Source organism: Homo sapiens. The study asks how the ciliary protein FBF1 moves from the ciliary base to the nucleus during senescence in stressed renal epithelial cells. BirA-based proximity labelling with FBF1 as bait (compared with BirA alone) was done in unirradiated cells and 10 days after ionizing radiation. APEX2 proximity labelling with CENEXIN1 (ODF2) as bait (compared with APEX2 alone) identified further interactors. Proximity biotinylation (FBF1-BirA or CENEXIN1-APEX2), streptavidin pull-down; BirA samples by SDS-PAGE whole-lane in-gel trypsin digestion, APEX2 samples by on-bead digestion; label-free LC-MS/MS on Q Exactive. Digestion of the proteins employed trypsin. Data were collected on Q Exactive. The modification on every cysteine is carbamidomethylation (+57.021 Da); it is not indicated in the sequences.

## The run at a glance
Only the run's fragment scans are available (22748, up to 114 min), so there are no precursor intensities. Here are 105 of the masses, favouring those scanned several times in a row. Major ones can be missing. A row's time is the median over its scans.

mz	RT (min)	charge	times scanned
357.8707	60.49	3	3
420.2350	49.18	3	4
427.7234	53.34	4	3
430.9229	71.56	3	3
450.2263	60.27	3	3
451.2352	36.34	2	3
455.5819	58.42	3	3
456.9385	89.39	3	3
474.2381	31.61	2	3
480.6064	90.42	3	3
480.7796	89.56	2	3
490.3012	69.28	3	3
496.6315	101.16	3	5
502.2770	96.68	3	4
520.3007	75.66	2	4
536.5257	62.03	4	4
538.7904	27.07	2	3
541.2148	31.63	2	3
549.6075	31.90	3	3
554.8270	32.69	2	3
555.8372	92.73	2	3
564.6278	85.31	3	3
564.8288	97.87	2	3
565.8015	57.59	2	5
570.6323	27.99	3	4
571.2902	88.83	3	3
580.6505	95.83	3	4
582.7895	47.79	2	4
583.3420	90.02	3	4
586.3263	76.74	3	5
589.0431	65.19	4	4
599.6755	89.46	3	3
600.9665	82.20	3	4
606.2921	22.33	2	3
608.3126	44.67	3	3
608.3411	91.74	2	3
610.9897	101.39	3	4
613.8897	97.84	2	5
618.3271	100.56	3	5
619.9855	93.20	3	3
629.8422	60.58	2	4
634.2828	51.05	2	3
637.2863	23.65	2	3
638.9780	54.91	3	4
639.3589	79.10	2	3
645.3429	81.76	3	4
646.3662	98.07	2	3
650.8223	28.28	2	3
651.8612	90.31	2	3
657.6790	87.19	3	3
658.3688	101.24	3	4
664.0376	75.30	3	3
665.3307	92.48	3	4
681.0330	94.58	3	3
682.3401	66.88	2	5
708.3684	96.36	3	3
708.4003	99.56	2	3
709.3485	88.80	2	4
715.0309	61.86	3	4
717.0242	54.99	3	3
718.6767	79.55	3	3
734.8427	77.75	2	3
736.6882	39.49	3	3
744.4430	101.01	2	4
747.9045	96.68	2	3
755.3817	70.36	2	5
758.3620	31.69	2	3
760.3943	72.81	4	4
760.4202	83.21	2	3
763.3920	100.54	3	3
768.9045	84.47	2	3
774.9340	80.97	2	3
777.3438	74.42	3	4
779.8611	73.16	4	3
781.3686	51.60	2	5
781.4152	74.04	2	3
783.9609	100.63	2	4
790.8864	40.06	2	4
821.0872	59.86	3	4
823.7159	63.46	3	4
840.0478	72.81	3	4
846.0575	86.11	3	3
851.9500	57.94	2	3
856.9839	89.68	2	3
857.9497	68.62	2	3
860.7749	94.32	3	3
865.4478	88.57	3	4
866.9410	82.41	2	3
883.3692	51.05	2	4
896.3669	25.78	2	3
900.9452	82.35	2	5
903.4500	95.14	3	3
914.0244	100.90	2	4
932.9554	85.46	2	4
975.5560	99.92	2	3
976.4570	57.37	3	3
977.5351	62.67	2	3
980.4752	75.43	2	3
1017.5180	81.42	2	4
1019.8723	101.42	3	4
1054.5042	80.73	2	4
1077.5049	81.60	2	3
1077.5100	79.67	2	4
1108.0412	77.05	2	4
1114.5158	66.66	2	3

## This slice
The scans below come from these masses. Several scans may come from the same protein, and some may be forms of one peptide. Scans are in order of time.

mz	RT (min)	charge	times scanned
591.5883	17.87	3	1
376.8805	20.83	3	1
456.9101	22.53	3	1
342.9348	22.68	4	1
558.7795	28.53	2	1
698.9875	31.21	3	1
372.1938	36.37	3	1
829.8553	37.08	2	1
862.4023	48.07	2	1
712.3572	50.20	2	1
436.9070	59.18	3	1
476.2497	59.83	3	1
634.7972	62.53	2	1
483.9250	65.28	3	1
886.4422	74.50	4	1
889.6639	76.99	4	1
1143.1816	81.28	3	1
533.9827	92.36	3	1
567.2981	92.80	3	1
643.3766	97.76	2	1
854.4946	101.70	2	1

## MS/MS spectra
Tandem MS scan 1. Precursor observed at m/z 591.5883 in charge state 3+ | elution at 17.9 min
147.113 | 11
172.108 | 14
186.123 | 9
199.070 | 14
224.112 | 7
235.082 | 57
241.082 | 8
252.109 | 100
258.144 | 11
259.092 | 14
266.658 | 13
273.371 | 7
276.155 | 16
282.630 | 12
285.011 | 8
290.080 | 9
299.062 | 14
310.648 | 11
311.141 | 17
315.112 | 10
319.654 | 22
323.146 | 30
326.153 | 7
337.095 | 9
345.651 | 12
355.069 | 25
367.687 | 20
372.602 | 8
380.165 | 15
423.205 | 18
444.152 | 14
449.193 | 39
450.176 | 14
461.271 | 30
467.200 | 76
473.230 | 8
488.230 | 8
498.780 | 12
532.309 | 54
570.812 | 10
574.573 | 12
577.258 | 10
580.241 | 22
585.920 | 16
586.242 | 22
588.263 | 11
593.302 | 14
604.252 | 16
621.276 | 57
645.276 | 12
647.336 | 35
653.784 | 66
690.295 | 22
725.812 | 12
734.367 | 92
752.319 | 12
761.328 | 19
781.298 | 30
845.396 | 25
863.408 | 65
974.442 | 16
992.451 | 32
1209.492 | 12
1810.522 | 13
Interpretation: NHAGSPGCEESDAGKEK
Confidence: 0.99
Protein: Caspase-2 (CASP2, P42575)
Assigned peaks:
147.113,y(1)
186.123,internal GK
224.112,a(2)
235.082,b(2)-NH3
241.082,internal EE-H2O
252.109,b(2)
258.144,y(2)-H2O
259.092,internal EE
266.658,y(5)^2
276.155,y(2)
282.630,b(6)^2
290.080,internal CE
311.141,b(7)^2
315.112,internal PGC
323.146,b(3)
367.687,y(7)^2
380.165,b(4)
423.205,y(8)-H2O^2
444.152,internal PGCE
449.193,b(5)-H2O
450.176,b(5)-NH3
461.271,y(4)
467.200,b(5)
532.309,y(5)
604.252,b(7)-NH3
621.276,b(7)
647.336,y(6)
653.784,y(12)^2
725.812,y(14)^2
734.367,y(7)
752.319,y(15)-H2O^2
761.328,y(15)^2
781.298,b(8)
845.396,y(8)-H2O
863.408,y(8)
974.442,y(9)-H2O
992.451,y(9)

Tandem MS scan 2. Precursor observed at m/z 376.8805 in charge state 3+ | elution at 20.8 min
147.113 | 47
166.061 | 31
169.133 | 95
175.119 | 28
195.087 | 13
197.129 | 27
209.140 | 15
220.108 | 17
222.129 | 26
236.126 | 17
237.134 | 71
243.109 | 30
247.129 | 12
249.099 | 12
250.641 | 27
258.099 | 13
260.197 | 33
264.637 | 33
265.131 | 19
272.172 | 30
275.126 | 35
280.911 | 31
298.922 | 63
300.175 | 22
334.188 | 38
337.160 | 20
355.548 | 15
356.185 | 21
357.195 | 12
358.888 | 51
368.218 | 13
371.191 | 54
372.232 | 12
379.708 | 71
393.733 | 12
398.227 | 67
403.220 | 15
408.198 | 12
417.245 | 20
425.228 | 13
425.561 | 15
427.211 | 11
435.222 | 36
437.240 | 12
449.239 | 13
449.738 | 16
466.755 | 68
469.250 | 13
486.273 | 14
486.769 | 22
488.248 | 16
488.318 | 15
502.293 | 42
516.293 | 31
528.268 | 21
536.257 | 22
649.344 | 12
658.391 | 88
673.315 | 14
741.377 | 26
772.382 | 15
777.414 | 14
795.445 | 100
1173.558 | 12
Interpretation: PVHHGVNQLK
Confidence: 0.90
Assigned peaks:
147.113,y(1)
169.133,a(2)
195.087,internal HG
197.129,b(2)
209.140,internal VH-CO
236.126,b(4)^2
237.134,internal VH
243.109,internal NQ
247.129,internal HH-CO
260.197,y(2)
264.637,b(5)^2
275.126,internal HH
334.188,b(3)
371.191,b(7)^2
398.227,y(7)^2
408.198,internal HGVN
435.222,b(8)^2
466.755,y(8)^2
502.293,y(4)
516.293,y(9)^2
528.268,b(5)
658.391,y(6)
741.377,b(7)
795.445,y(7)

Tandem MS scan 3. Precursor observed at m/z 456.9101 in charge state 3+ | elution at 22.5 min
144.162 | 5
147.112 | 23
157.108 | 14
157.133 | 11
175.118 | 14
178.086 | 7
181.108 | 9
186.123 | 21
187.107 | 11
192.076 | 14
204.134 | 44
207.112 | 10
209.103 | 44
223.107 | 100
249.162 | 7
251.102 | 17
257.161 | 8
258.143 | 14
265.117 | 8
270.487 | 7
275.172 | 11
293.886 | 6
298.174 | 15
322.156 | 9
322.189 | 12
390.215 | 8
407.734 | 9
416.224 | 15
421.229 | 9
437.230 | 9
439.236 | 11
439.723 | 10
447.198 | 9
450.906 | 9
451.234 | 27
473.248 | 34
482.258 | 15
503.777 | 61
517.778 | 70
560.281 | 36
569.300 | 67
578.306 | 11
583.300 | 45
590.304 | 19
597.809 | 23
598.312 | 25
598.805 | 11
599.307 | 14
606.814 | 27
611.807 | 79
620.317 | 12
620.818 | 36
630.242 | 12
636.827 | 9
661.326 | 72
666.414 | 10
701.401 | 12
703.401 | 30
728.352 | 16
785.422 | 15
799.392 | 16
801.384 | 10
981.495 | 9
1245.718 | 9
Interpretation: RPAGGRPSPSAMGK
Confidence: 0.99
Protein: La-related protein 4B (LARP4B, Q92615)
Assigned peaks:
147.112,y(1)
186.123,y(2)-H2O
187.107,y(2)-NH3
204.134,y(2)
298.174,b(6)^2
390.215,b(8)^2
421.229,b(5)-H2O
439.236,b(5)
450.906,prec-H2O^3
451.234,prec-NH3^3
473.248,b(10)-H2O^2
482.258,b(10)^2
517.778,b(11)^2
578.306,b(6)-NH3
583.300,b(12)^2
590.304,y(6)
597.809,y(13)-H2O^2
598.312,y(13)-H2O^2 isotope
606.814,y(13)^2
611.807,b(13)^2

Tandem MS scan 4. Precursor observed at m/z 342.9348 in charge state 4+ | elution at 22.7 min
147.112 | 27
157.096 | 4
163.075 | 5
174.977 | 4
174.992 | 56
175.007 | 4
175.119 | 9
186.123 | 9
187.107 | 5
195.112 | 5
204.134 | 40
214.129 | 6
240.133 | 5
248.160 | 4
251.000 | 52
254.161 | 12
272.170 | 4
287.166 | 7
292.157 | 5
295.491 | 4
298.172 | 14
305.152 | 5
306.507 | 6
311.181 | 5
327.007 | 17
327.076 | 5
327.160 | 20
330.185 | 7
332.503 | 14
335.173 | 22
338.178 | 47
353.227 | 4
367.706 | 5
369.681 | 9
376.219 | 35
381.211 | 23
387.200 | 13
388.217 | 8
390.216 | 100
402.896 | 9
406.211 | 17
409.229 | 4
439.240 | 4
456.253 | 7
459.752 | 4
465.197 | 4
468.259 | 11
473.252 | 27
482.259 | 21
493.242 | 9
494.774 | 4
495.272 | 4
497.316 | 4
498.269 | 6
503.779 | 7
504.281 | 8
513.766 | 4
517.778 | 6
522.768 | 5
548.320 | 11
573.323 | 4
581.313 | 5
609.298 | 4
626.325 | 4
Same neutral mass as scan 3, at another charge and at about the same time. Recurring here: that scan's b(5), b(6)^2, b(8)^2, b(10)^2, b(11)^2, y(1) and y(2).
Interpretation: RPAGGRPSPSAMGK
Confidence: 0.99
Protein: La-related protein 4B (LARP4B, Q92615)
Assigned peaks:
147.112,y(1)
186.123,y(2)-H2O
187.107,y(2)-NH3
204.134,y(2)
214.129,internal GR
254.161,b(2)
298.172,b(6)^2
311.181,internal GRP
335.173,y(3)
381.211,b(8)-H2O^2
390.216,b(8)^2
406.211,y(4)
439.240,b(5)
473.252,b(10)-H2O^2
482.259,b(10)^2
493.242,y(5)
517.778,b(11)^2
522.768,y(11)^2

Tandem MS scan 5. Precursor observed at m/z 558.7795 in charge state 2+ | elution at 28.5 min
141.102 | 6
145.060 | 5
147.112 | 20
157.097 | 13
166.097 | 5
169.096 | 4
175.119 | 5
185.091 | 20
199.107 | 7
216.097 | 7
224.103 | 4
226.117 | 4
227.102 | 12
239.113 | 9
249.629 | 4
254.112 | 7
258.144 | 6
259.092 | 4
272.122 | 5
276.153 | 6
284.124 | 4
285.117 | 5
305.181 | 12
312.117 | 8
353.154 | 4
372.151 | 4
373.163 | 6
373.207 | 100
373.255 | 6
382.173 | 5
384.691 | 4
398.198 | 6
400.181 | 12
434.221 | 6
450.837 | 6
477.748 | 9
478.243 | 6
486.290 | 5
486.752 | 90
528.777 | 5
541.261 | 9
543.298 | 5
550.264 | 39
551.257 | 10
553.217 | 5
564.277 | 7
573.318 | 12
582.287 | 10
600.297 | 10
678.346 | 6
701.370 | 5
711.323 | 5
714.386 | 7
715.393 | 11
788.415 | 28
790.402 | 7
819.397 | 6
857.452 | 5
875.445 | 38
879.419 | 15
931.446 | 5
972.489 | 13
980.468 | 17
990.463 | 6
Interpretation: GSPSSQSIPEK
Confidence: 0.99
Protein: Kinesin-like protein KIF13A (KIF13A, Q9H1H9)
Assigned peaks:
145.060,b(2)
147.112,y(1)
157.097,internal SP-CO
185.091,internal SP
199.107,internal PE-CO
216.097,internal SQ
224.103,b(3)-H2O
227.102,internal PE
254.112,internal SPS-H2O
258.144,y(2)-H2O
272.122,internal SPS
276.153,y(2)
373.207,y(3)
400.181,internal PSSQ
477.748,y(9)-H2O^2
478.243,y(9)-NH3^2
486.290,y(4)
486.752,y(9)^2
550.264,prec-NH3^2
573.318,y(5)
600.297,internal PSSQSI
701.370,y(6)
788.415,y(7)
875.445,y(8)
972.489,y(9)

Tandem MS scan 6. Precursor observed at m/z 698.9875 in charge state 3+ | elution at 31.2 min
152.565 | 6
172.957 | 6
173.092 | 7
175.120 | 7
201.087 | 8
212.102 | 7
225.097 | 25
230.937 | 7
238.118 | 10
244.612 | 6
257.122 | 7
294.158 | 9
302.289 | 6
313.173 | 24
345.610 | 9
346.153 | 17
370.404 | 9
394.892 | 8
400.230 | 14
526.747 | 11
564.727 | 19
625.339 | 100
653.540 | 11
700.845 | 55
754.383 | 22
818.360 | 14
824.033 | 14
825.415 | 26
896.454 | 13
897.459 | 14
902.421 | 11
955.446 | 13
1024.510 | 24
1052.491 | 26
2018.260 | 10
Interpretation: AEEGGGGGEGAAQGAAAEPGAGPAR
Confidence: 0.90
Protein: TBC1 domain family member 2B (TBC1D2B, Q9UPU7)
Assigned peaks:
173.092,a(2)
175.120,y(1)
201.087,b(2)
257.122,internal AQG
313.173,y(7)^2
400.230,y(4)
625.339,y(7)
754.383,y(8)
825.415,y(9)
896.454,y(10)
897.459,y(10) isotope
1024.510,y(12)

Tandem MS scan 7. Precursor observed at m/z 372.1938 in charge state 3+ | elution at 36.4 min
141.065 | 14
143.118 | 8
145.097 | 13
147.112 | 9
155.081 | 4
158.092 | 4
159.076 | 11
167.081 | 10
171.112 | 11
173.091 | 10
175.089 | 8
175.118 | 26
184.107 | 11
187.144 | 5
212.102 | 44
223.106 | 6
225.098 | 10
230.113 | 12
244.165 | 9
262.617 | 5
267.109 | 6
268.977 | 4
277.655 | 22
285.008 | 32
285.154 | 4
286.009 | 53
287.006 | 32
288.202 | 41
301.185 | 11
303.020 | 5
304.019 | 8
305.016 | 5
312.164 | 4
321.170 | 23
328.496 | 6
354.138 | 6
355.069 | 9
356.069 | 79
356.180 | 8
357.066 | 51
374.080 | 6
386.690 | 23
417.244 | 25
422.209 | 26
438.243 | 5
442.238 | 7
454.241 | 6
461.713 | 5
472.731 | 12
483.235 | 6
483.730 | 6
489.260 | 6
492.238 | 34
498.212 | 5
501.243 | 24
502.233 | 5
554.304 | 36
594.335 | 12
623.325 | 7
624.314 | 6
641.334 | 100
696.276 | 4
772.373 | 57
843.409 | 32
Interpretation: LGTAMSHEIR
Confidence: 0.99
Protein: Neural cell adhesion molecule L1 (L1CAM, P32004)
Assigned peaks:
141.065,internal GT-H2O
143.118,a(2)
145.097,internal TA-CO
155.081,internal TA-H2O
158.092,y(1)-NH3
159.076,internal GT
171.112,b(2)
173.091,internal TA
175.118,y(1)
212.102,internal GTA-H2O
225.098,internal SH
230.113,internal GTA
244.165,a(3)
267.109,internal HE
277.655,y(4)^2
288.202,y(2)
312.164,y(5)-H2O^2
321.170,y(5)^2
354.138,internal SHE
386.690,y(6)^2
417.244,y(3)
422.209,y(7)^2
472.731,y(8)^2
492.238,y(9)-H2O^2
501.243,y(9)^2
554.304,y(4)
623.325,y(5)-H2O
641.334,y(5)
772.373,y(6)
843.409,y(7)

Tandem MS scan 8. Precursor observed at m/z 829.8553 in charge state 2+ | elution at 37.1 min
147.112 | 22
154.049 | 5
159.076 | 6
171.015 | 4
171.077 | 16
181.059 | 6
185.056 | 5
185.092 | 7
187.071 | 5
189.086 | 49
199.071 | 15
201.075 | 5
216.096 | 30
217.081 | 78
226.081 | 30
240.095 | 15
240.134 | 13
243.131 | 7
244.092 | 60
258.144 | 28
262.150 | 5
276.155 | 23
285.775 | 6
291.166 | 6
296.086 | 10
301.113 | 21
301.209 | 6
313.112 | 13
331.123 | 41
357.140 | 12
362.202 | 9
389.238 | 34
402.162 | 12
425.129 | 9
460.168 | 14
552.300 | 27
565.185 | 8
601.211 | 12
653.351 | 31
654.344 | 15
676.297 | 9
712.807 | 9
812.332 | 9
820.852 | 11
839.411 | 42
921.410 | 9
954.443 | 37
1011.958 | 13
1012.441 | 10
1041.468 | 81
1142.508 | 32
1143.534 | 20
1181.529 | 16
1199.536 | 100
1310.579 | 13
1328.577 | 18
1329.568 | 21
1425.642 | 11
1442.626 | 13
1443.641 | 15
Interpretation: SENEGTSDGETYIEK
Confidence: 0.99
Protein: Kinesin-like protein KIF13A (KIF13A, Q9H1H9)
Assigned peaks:
147.112,y(1)
159.076,internal GT
187.071,internal EG
189.086,a(2)
199.071,b(2)-H2O
216.096,internal EN-CO
217.081,b(2)
226.081,internal EN-H2O
243.131,internal IE
244.092,internal EN
258.144,y(2)-H2O
276.155,y(2)
301.113,internal NEG
313.112,b(3)-H2O
331.123,b(3)
389.238,y(3)
402.162,internal NEGT
460.168,b(4)
552.300,y(4)
601.211,b(6)-NH3
653.351,y(5)
712.807,y(13)-H2O^2
820.852,prec-H2O^2
839.411,y(7)
954.443,y(8)
1041.468,y(9)
1142.508,y(10)
1181.529,y(11)-H2O
1199.536,y(11)
1310.579,y(12)-H2O
1328.577,y(12)
1442.626,y(13)
1443.641,y(13) isotope

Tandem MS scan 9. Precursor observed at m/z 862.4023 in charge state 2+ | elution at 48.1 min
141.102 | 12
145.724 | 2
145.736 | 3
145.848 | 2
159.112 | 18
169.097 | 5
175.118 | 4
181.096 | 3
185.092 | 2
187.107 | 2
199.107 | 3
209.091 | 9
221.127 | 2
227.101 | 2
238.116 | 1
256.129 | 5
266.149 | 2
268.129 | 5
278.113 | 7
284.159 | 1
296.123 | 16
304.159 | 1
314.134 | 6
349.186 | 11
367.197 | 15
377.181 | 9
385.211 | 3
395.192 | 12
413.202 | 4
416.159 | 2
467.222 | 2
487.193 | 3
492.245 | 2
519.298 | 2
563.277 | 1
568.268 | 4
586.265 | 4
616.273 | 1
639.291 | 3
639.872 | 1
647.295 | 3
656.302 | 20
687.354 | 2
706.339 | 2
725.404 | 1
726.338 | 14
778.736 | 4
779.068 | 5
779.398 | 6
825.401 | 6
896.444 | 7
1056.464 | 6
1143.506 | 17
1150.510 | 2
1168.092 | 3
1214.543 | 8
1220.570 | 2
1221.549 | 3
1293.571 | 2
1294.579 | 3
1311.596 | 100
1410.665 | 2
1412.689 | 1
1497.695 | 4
Interpretation: EPSVPASCAVSATYER
Confidence: 0.99
Protein: La-related protein 4B (LARP4B, Q92615)
Assigned peaks:
141.102,internal PA-CO
159.112,internal SV-CO
169.097,internal PA
175.118,y(1)
185.092,internal PS
187.107,internal SV
199.107,a(2)
209.091,b(2)-H2O
227.101,b(2)
238.116,internal PAS-H2O
256.129,internal PAS
266.149,internal PSV-H2O
284.159,internal PSV
296.123,b(3)-H2O
304.159,y(2)
314.134,b(3)
395.192,b(4)-H2O
413.202,b(4)
416.159,internal PASC
467.222,y(3)
487.193,internal PASCA
492.245,b(5)-H2O
563.277,b(6)-H2O
568.268,y(4)
586.265,internal PASCAV
647.295,y(12)-H2O^2
656.302,y(12)^2
726.338,y(6)
825.401,y(7)
896.444,y(8)
1056.464,y(9)
1143.506,y(10)
1214.543,y(11)
1294.579,y(12)-NH3
1311.596,y(12)
1410.665,y(13)
1497.695,y(14)

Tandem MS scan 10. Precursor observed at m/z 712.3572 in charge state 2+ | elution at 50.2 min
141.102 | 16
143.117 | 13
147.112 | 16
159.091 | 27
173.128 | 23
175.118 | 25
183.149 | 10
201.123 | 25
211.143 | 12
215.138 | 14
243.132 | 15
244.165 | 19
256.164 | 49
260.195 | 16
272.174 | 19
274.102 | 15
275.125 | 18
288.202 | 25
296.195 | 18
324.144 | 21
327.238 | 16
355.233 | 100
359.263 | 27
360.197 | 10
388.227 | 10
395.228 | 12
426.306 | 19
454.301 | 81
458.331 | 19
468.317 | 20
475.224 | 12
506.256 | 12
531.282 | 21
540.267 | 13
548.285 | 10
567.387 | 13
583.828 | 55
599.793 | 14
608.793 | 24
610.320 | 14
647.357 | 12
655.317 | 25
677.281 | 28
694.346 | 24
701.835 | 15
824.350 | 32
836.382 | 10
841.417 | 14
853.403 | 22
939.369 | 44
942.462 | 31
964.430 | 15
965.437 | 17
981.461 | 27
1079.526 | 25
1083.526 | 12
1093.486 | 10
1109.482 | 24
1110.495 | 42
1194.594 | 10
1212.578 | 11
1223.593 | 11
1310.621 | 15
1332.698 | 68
Interpretation: ISLEQNESQTFK
Confidence: 0.99
Protein: Kinesin-like protein KIF13A (KIF13A, Q9H1H9)
Assigned peaks:
147.112,y(1)
173.128,a(2)
201.123,b(2)
296.195,b(3)-H2O
395.228,y(3)
506.256,y(4)-NH3
610.320,y(5)
836.382,y(7)-NH3
853.403,y(7)
964.430,y(8)-NH3
965.437,y(8)-NH3 isotope
981.461,y(8)
1093.486,y(9)-NH3
1110.495,y(9)
1223.593,y(10)
1310.621,y(11)

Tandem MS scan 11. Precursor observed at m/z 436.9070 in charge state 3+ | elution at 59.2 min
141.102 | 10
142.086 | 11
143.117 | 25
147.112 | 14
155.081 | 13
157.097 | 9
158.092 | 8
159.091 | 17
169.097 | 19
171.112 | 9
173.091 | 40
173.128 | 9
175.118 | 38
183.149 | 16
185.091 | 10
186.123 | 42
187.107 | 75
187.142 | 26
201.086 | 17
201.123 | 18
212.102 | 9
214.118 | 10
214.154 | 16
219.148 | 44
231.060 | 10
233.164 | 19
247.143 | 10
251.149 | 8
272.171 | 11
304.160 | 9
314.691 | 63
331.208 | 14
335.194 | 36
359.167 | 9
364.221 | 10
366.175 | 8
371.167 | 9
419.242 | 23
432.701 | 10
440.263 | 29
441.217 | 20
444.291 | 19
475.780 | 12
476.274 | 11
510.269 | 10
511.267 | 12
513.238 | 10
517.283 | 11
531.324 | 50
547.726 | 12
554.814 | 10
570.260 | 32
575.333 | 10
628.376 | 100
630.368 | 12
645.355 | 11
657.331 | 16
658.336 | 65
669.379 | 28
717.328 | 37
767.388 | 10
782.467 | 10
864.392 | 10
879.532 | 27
Interpretation: AEGTAPLHIFPR
Confidence: 0.99
Protein: ATP-dependent DNA helicase Q4 (RECQL4, O94761)
Assigned peaks:
158.092,y(1)-NH3
173.091,a(2)
175.118,y(1)
201.086,b(2)
272.171,y(2)
335.194,y(5)^2
419.242,y(3)
440.263,y(7)^2
475.780,y(8)^2
510.269,b(10)-H2O^2
554.814,y(10)^2
669.379,y(5)
782.467,y(6)

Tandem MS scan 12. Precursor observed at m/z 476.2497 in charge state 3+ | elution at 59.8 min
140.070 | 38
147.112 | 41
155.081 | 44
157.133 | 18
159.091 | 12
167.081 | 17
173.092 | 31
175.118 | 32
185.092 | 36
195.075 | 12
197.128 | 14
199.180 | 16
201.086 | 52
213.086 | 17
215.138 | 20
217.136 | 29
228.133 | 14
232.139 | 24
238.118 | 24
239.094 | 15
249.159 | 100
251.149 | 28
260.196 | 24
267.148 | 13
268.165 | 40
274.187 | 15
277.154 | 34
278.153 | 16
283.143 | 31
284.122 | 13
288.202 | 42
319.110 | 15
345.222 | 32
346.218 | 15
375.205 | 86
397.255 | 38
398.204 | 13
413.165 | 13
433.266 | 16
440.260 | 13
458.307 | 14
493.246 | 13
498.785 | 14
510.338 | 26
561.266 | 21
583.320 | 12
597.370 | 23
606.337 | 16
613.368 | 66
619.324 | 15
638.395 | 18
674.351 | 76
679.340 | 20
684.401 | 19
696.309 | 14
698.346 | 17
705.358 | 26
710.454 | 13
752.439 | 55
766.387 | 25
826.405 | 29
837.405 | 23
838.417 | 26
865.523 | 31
Interpretation: ETAEMLNQLHIK
Confidence: 0.99
Protein: Ankyrin repeat domain-containing protein 50 (ANKRD50, Q9ULJ7)
Assigned peaks:
147.112,y(1)
213.086,b(2)-H2O
260.196,y(2)
284.122,b(3)-H2O
397.255,y(3)
413.165,b(4)-H2O
433.266,y(7)^2
498.785,y(8)^2
510.338,y(4)
638.395,y(5)
752.439,y(6)
865.523,y(7)

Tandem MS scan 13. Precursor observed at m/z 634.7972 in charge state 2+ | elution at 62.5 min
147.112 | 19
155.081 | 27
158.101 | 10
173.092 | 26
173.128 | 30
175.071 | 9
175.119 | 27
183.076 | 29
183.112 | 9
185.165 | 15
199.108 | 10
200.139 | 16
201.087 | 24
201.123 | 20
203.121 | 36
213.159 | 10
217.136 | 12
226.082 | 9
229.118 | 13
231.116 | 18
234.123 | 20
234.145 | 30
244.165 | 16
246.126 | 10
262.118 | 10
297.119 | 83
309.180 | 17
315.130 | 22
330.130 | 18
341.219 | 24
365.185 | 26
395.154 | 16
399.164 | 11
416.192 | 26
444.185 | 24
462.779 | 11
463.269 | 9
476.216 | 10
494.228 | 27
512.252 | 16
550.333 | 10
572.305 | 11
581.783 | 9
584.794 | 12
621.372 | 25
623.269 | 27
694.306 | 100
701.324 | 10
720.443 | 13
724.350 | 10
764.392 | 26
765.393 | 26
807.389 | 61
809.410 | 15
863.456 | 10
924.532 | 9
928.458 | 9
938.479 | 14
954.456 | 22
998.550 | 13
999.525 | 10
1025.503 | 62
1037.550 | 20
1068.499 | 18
Interpretation: EANFLAEEMSK
Confidence: 0.99
Protein: Kinesin-like protein KIF13A (KIF13A, Q9H1H9)
Assigned peaks:
147.112,y(1)
173.092,a(2)
183.076,b(2)-H2O
201.087,b(2)
234.123,internal NF-CO
234.145,y(2)
262.118,internal NF
297.119,b(3)-H2O
315.130,b(3)
330.130,internal AEE
365.185,y(3)
444.185,b(4)-H2O
476.216,y(4)-H2O
494.228,y(4)
623.269,y(5)
694.306,y(6)
807.389,y(7)
954.456,y(8)
1068.499,y(9)

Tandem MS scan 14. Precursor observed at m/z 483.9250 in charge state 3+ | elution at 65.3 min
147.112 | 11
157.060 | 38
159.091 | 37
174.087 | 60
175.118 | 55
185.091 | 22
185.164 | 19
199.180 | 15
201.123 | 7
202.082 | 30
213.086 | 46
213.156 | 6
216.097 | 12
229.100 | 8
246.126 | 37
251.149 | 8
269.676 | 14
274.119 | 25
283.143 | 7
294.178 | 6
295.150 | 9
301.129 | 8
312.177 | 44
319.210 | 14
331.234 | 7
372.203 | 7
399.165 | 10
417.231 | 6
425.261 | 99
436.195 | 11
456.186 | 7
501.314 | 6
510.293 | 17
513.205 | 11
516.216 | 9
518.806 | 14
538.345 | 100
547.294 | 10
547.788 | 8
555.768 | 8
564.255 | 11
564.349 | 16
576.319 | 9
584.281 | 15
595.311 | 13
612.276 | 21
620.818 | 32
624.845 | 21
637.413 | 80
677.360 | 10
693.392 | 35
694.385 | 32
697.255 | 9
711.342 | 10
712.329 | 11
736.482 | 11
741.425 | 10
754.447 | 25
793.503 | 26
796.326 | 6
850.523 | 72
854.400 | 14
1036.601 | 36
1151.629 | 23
Interpretation: NSPDWGGVVILHR
Confidence: 0.99
Protein: Alanyl-tRNA editing protein Aarsd1 (AARSD1, Q9BTE6)
Assigned peaks:
159.091,Imm-W
174.087,a(2)
175.118,y(1)
185.091,internal SP
202.082,b(2)
213.086,internal PD
251.149,internal LH
269.676,y(4)^2
295.150,y(2)-NH3
301.129,internal WGG
312.177,y(2)
319.210,y(5)^2
399.165,internal PDW
425.261,y(3)
456.186,internal PDWG
510.293,y(9)-NH3^2
513.205,internal PDWGG
518.806,y(9)^2
538.345,y(4)
576.319,y(10)^2
612.276,internal PDWGGV
624.845,y(11)^2
637.413,y(5)
697.255,b(7)-NH3
736.482,y(6)
793.503,y(7)
796.326,b(8)-NH3
850.523,y(8)
1036.601,y(9)
1151.629,y(10)

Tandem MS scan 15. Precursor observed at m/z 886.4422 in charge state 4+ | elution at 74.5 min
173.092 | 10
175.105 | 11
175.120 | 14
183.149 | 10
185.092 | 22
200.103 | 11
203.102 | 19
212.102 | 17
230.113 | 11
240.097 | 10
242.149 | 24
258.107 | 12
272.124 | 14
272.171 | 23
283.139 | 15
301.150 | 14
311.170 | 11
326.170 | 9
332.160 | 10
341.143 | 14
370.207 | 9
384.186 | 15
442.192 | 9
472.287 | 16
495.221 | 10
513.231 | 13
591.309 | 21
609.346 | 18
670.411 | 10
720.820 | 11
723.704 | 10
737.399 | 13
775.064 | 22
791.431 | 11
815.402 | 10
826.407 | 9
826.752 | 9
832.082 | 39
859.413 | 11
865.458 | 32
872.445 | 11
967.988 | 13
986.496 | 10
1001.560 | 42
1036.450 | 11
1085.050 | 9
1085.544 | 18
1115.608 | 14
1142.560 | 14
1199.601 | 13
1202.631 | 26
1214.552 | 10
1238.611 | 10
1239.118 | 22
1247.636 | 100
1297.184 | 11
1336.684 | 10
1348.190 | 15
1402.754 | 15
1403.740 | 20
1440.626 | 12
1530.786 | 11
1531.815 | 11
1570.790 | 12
Interpretation: TTSSTATAQTVPIDSFHNLSFTEQIQQHSLPR
Confidence: 0.90
Protein: Ankyrin repeat domain-containing protein 50 (ANKRD50, Q9ULJ7)
Assigned peaks:
173.092,internal TA
175.105,a(2)
175.120,y(1)
185.092,b(2)-H2O
200.103,internal AQ
203.102,b(2)
212.102,internal QT-H2O
230.113,internal QT
240.097,internal EQ-H2O
242.149,internal QI
258.107,internal EQ
272.124,b(3)-H2O
272.171,y(2)
283.139,internal TAQ-H2O
301.150,internal TAQ
326.170,internal PID
370.207,internal QIQ
472.287,y(4)
609.346,y(5)
723.704,y(18)^3
737.399,y(6)
832.082,y(21)^3
865.458,y(7)
967.988,y(16)^2
1085.050,y(18)^2
1085.544,y(18)^2 isotope
1142.560,y(19)^2
1238.611,y(21)-H2O^2
1239.118,y(21)-NH3^2
1247.636,y(21)^2
1297.184,y(22)^2
1336.684,y(11)
1570.790,y(13)

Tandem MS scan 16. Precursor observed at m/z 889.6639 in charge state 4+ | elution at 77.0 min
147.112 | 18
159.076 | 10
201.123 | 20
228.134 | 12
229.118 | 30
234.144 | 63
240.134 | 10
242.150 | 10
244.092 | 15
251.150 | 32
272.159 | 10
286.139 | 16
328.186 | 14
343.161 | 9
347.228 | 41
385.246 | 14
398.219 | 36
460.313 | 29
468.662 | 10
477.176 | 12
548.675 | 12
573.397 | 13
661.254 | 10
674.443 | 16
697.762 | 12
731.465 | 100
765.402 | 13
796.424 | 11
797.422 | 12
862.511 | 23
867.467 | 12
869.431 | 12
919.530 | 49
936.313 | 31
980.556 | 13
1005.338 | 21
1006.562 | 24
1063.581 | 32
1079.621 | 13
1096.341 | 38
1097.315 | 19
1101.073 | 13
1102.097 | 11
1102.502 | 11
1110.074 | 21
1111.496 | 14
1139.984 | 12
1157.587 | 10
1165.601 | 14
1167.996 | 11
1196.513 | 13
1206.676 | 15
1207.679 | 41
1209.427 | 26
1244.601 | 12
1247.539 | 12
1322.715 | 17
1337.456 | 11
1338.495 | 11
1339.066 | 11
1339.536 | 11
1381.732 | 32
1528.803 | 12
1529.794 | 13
Interpretation: KECENCDCLQGFQLTHSLGGGTGSGMGTLLISK
Confidence: 0.99
Protein: Tubulin beta-3 chain (TUBB3, Q13509)
Assigned peaks:
147.112,y(1)
159.076,internal GT
201.123,internal SL
228.134,internal LGG
234.144,y(2)
240.134,b(2)-H2O
242.150,internal LQ
244.092,internal EN
272.159,internal GTL
347.228,y(3)
385.246,internal GTLL
460.313,y(4)
468.662,b(7)^2
548.675,b(8)^2
573.397,y(5)
661.254,b(5)
674.443,y(6)
697.762,b(11)^2
731.465,y(7)
862.511,y(8)
919.530,y(9)
936.313,b(7)
1006.562,y(10)
1063.581,y(11)
1096.341,b(8)
1101.073,y(23)-H2O^2
1110.074,y(23)^2
1165.601,y(24)-NH3^2
1167.996,b(20)^2
1196.513,b(21)^2
1209.427,b(9)
1339.066,b(25)-NH3^2
Probably co-isolated: GLDVDSLVIEHIQVNK, 2+, precursor 889.98. Ions: b(3) 286.139, y(7) 867.467, y(8) 980.556, y(9) 1079.621

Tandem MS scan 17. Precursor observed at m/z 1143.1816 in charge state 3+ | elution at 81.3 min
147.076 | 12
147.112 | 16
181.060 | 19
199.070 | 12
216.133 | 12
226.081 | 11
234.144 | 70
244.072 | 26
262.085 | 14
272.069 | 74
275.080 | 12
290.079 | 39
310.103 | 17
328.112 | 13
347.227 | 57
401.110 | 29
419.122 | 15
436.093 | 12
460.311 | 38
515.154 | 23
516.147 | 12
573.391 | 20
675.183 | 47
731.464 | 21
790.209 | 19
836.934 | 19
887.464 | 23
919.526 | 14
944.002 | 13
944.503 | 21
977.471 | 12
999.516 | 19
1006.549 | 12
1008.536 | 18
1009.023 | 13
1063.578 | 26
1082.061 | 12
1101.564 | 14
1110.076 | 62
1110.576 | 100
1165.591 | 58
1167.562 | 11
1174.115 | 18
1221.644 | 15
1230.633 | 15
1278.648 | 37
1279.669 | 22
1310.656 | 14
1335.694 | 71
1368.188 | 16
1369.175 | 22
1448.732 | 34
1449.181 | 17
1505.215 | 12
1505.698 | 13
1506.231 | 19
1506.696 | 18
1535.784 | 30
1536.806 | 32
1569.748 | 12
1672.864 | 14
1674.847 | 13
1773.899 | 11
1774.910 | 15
Relative to scan 16, this peptide measures about 128.10 Da lighter. Recurring here: that scan's y(3), y(4), y(5), y(7), y(9), y(10), y(11) and y(23)^2.
Interpretation: ECENCDCLQGFQLTHSLGGGTGSGMGTLLISK
Confidence: 0.99
Protein: Tubulin beta-3 chain (TUBB3, Q13509)
Assigned peaks:
147.112,y(1)
216.133,y(2)-H2O
234.144,y(2)
262.085,a(2)
272.069,b(2)-H2O
275.080,internal NC
290.079,b(2)
347.227,y(3)
401.110,b(3)-H2O
419.122,b(3)
436.093,internal CDC
460.311,y(4)
515.154,b(4)-H2O
573.391,y(5)
675.183,b(5)-H2O
731.464,y(7)
790.209,b(6)-H2O
836.934,y(18)^2
887.464,y(19)^2
919.526,y(9)
944.002,y(20)^2
944.503,y(20)^2 isotope
999.516,y(21)-NH3^2
1006.549,y(10)
1063.578,y(11)
1101.564,y(23)-NH3^2
1110.076,y(23)^2
1110.576,y(23)^2 isotope
1165.591,y(24)-NH3^2
1174.115,y(24)^2
1221.644,y(13)
1230.633,y(25)^2
1310.656,y(26)^2
1335.694,y(15)
1368.188,y(27)^2
1505.215,y(29)^2
1569.748,y(30)^2
1672.864,y(18)
1773.899,y(19)
1774.910,y(19) isotope

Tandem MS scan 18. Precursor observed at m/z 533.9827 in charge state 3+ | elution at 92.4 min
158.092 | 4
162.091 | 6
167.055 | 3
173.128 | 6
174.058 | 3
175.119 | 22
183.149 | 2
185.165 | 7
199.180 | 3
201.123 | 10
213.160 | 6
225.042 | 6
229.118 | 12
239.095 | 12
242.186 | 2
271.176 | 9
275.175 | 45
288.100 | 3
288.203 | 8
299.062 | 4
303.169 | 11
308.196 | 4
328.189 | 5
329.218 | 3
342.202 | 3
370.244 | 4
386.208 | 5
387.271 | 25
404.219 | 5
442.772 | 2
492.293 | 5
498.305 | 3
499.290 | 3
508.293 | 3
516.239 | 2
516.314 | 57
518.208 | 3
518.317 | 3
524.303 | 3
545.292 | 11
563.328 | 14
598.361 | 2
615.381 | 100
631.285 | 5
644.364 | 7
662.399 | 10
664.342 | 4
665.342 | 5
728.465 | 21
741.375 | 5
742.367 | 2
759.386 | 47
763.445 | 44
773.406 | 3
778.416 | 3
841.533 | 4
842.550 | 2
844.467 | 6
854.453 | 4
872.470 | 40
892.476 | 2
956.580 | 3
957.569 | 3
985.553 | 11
Interpretation: KLSTDVDLIVEVLR
Confidence: 0.99
Protein: La-related protein 4B (LARP4B, Q92615)
Assigned peaks:
158.092,y(1)-NH3
173.128,internal LS-CO
175.119,y(1)
185.165,internal IV-CO
201.123,internal LS
213.160,internal IV
229.118,internal DL
242.186,b(2)
271.176,y(2)-NH3
288.203,y(2)
308.196,y(5)^2
328.189,internal VDL
329.218,b(3)
342.202,internal DLI
370.244,y(3)-NH3
387.271,y(3)
498.305,y(4)-H2O
499.290,y(4)-NH3
516.314,y(4)
545.292,b(5)
598.361,y(5)-NH3
615.381,y(5)
644.364,b(6)
728.465,y(6)
741.375,b(7)-H2O
742.367,b(7)-NH3
759.386,b(7)
854.453,b(8)-H2O
872.470,b(8)
956.580,y(8)
985.553,b(9)

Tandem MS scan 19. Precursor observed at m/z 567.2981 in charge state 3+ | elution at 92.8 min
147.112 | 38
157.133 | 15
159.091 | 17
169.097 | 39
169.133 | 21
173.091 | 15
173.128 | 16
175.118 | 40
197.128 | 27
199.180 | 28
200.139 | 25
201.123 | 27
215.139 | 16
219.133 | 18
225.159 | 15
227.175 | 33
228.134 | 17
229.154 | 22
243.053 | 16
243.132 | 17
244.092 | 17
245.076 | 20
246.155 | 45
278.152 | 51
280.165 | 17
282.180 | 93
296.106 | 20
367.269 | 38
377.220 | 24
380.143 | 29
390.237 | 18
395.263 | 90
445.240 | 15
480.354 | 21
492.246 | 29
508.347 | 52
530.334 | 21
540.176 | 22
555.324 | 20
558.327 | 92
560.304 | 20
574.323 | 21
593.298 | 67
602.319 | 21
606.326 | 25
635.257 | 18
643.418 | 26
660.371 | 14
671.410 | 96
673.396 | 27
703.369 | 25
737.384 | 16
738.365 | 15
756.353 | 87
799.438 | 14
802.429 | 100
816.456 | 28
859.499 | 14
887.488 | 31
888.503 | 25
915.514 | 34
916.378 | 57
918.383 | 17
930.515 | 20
Interpretation: IPAILYLCYTDVMK
Confidence: 0.99
Protein: Proteasome assembly chaperone 1 (PSMG1, O95456)
Assigned peaks:
147.112,y(1)
278.152,y(2)
282.180,b(3)
367.269,a(4)
377.220,y(3)
380.143,internal YTD
390.237,internal ILY
395.263,b(4)
480.354,a(5)
492.246,y(4)
508.347,b(5)
540.176,internal CYTD
558.327,internal PAILY
593.298,y(5)
643.418,a(6)
671.410,b(6)
756.353,y(6)
916.378,y(7)

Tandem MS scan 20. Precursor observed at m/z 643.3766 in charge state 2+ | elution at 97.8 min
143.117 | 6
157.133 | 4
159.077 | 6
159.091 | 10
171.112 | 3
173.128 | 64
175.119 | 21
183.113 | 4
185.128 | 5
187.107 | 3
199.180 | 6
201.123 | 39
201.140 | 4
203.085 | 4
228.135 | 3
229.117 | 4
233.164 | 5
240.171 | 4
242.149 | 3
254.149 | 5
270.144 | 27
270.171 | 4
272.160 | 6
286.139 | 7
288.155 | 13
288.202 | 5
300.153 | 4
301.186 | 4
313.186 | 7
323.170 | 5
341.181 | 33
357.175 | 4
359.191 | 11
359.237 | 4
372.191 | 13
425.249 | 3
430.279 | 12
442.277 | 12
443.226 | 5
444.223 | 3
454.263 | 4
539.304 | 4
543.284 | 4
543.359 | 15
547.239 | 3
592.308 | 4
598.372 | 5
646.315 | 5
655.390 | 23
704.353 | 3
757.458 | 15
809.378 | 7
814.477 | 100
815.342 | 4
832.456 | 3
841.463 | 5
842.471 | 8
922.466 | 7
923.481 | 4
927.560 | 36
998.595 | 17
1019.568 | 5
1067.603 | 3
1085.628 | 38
Interpretation: SLSALGDVIAALR
Confidence: 0.99
Protein: Kinesin-like protein KIFC3 (KIFC3, Q9BVG8)
Assigned peaks:
143.117,internal LG-CO
157.133,internal AL-CO
159.077,internal SA
171.112,internal LG
173.128,a(2)
175.119,y(1)
183.113,b(2)-H2O
185.128,internal AL
201.123,b(2)
242.149,internal ALG
254.149,internal LSA-H2O
270.144,b(3)-H2O
272.160,internal LSA
286.139,internal LGD
288.155,b(3)
288.202,y(2)
341.181,b(4)-H2O
357.175,internal ALGD
359.191,b(4)
359.237,y(3)
430.279,y(4)
454.263,b(5)-H2O
543.359,y(5)
757.458,y(7)
814.477,y(8)
927.560,y(9)
998.595,y(10)
1085.628,y(11)

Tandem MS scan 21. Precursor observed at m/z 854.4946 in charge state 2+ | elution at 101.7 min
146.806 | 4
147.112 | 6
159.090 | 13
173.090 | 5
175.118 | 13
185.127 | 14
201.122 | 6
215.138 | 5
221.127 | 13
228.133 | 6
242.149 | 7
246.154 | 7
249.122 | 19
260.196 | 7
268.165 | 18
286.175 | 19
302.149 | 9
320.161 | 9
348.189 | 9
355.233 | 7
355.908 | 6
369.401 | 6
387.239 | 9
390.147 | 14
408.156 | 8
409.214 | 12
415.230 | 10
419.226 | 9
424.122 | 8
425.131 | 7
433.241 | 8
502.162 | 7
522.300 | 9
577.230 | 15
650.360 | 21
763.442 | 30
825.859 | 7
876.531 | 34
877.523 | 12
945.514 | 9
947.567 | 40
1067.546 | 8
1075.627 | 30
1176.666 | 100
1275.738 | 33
Interpretation: LATFVTQALIQLYAR
Confidence: 0.99
Protein: Exportin-7 (XPO7, Q9UIA9)
Assigned peaks:
173.090,internal AT
175.118,y(1)
185.127,b(2)
201.122,internal VT
221.127,internal TF-CO
242.149,internal IQ
246.154,y(2)
249.122,internal TF
268.165,b(3)-H2O
286.175,b(3)
302.149,internal ATF-H2O
320.161,internal ATF
348.189,internal TFV
355.233,internal LIQ
409.214,y(3)
415.230,b(4)-H2O
419.226,internal ATFV
433.241,b(4)
522.300,y(4)
650.360,y(5)
763.442,y(6)
876.531,y(7)
947.567,y(8)
1075.627,y(9)
1176.666,y(10)
1275.738,y(11)

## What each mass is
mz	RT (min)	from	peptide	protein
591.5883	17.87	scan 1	NHAGSPGCEESDAGKEK	CASP2
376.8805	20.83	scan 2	PVHHGVNQLK	-
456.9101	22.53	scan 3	RPAGGRPSPSAMGK	LARP4B
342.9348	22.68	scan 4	RPAGGRPSPSAMGK	LARP4B
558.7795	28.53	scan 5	GSPSSQSIPEK	KIF13A
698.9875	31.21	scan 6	AEEGGGGGEGAAQGAAAEPGAGPAR	TBC1D2B
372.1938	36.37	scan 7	LGTAMSHEIR	L1CAM
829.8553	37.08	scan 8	SENEGTSDGETYIEK	KIF13A
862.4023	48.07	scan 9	EPSVPASCAVSATYER	LARP4B
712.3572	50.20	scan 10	ISLEQNESQTFK	KIF13A
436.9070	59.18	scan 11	AEGTAPLHIFPR	RECQL4
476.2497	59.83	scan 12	ETAEMLNQLHIK	ANKRD50
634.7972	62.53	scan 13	EANFLAEEMSK	KIF13A
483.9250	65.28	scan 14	NSPDWGGVVILHR	AARSD1
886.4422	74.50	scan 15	TTSSTATAQTVPIDSFHNLSFTEQIQQHSLPR	ANKRD50
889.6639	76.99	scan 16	KECENCDCLQGFQLTHSLGGGTGSGMGTLLISK	TUBB3
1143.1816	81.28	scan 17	ECENCDCLQGFQLTHSLGGGTGSGMGTLLISK	TUBB3
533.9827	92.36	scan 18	KLSTDVDLIVEVLR	LARP4B
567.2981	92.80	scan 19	IPAILYLCYTDVMK	PSMG1
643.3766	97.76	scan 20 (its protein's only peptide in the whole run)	SLSALGDVIAALR	KIFC3 (rests on one peptide)
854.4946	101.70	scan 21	LATFVTQALIQLYAR	XPO7

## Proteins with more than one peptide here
- Scans 3, 4, 9 and 18: 3 peptides of La-related protein 4B (LARP4B, Q92615). These scans cover residues 202-215, 583-598 and 711-724 of its 738 residues.
- Scans 5, 8, 10 and 13: 4 peptides of Kinesin-like protein KIF13A (KIF13A, Q9H1H9). These scans cover residues 133-144, 691-701, 1331-1345 and 1678-1688 of its 1805 residues.
- Scans 12 and 15: 2 peptides of Ankyrin repeat domain-containing protein 50 (ANKRD50, Q9ULJ7). These scans cover residues 287-298 and 1194-1225 of its 1429 residues.
- Scans 16 and 17: 2 peptides of Tubulin beta-3 chain (TUBB3, Q13509). These scans cover residues 122-154 of its 450 residues.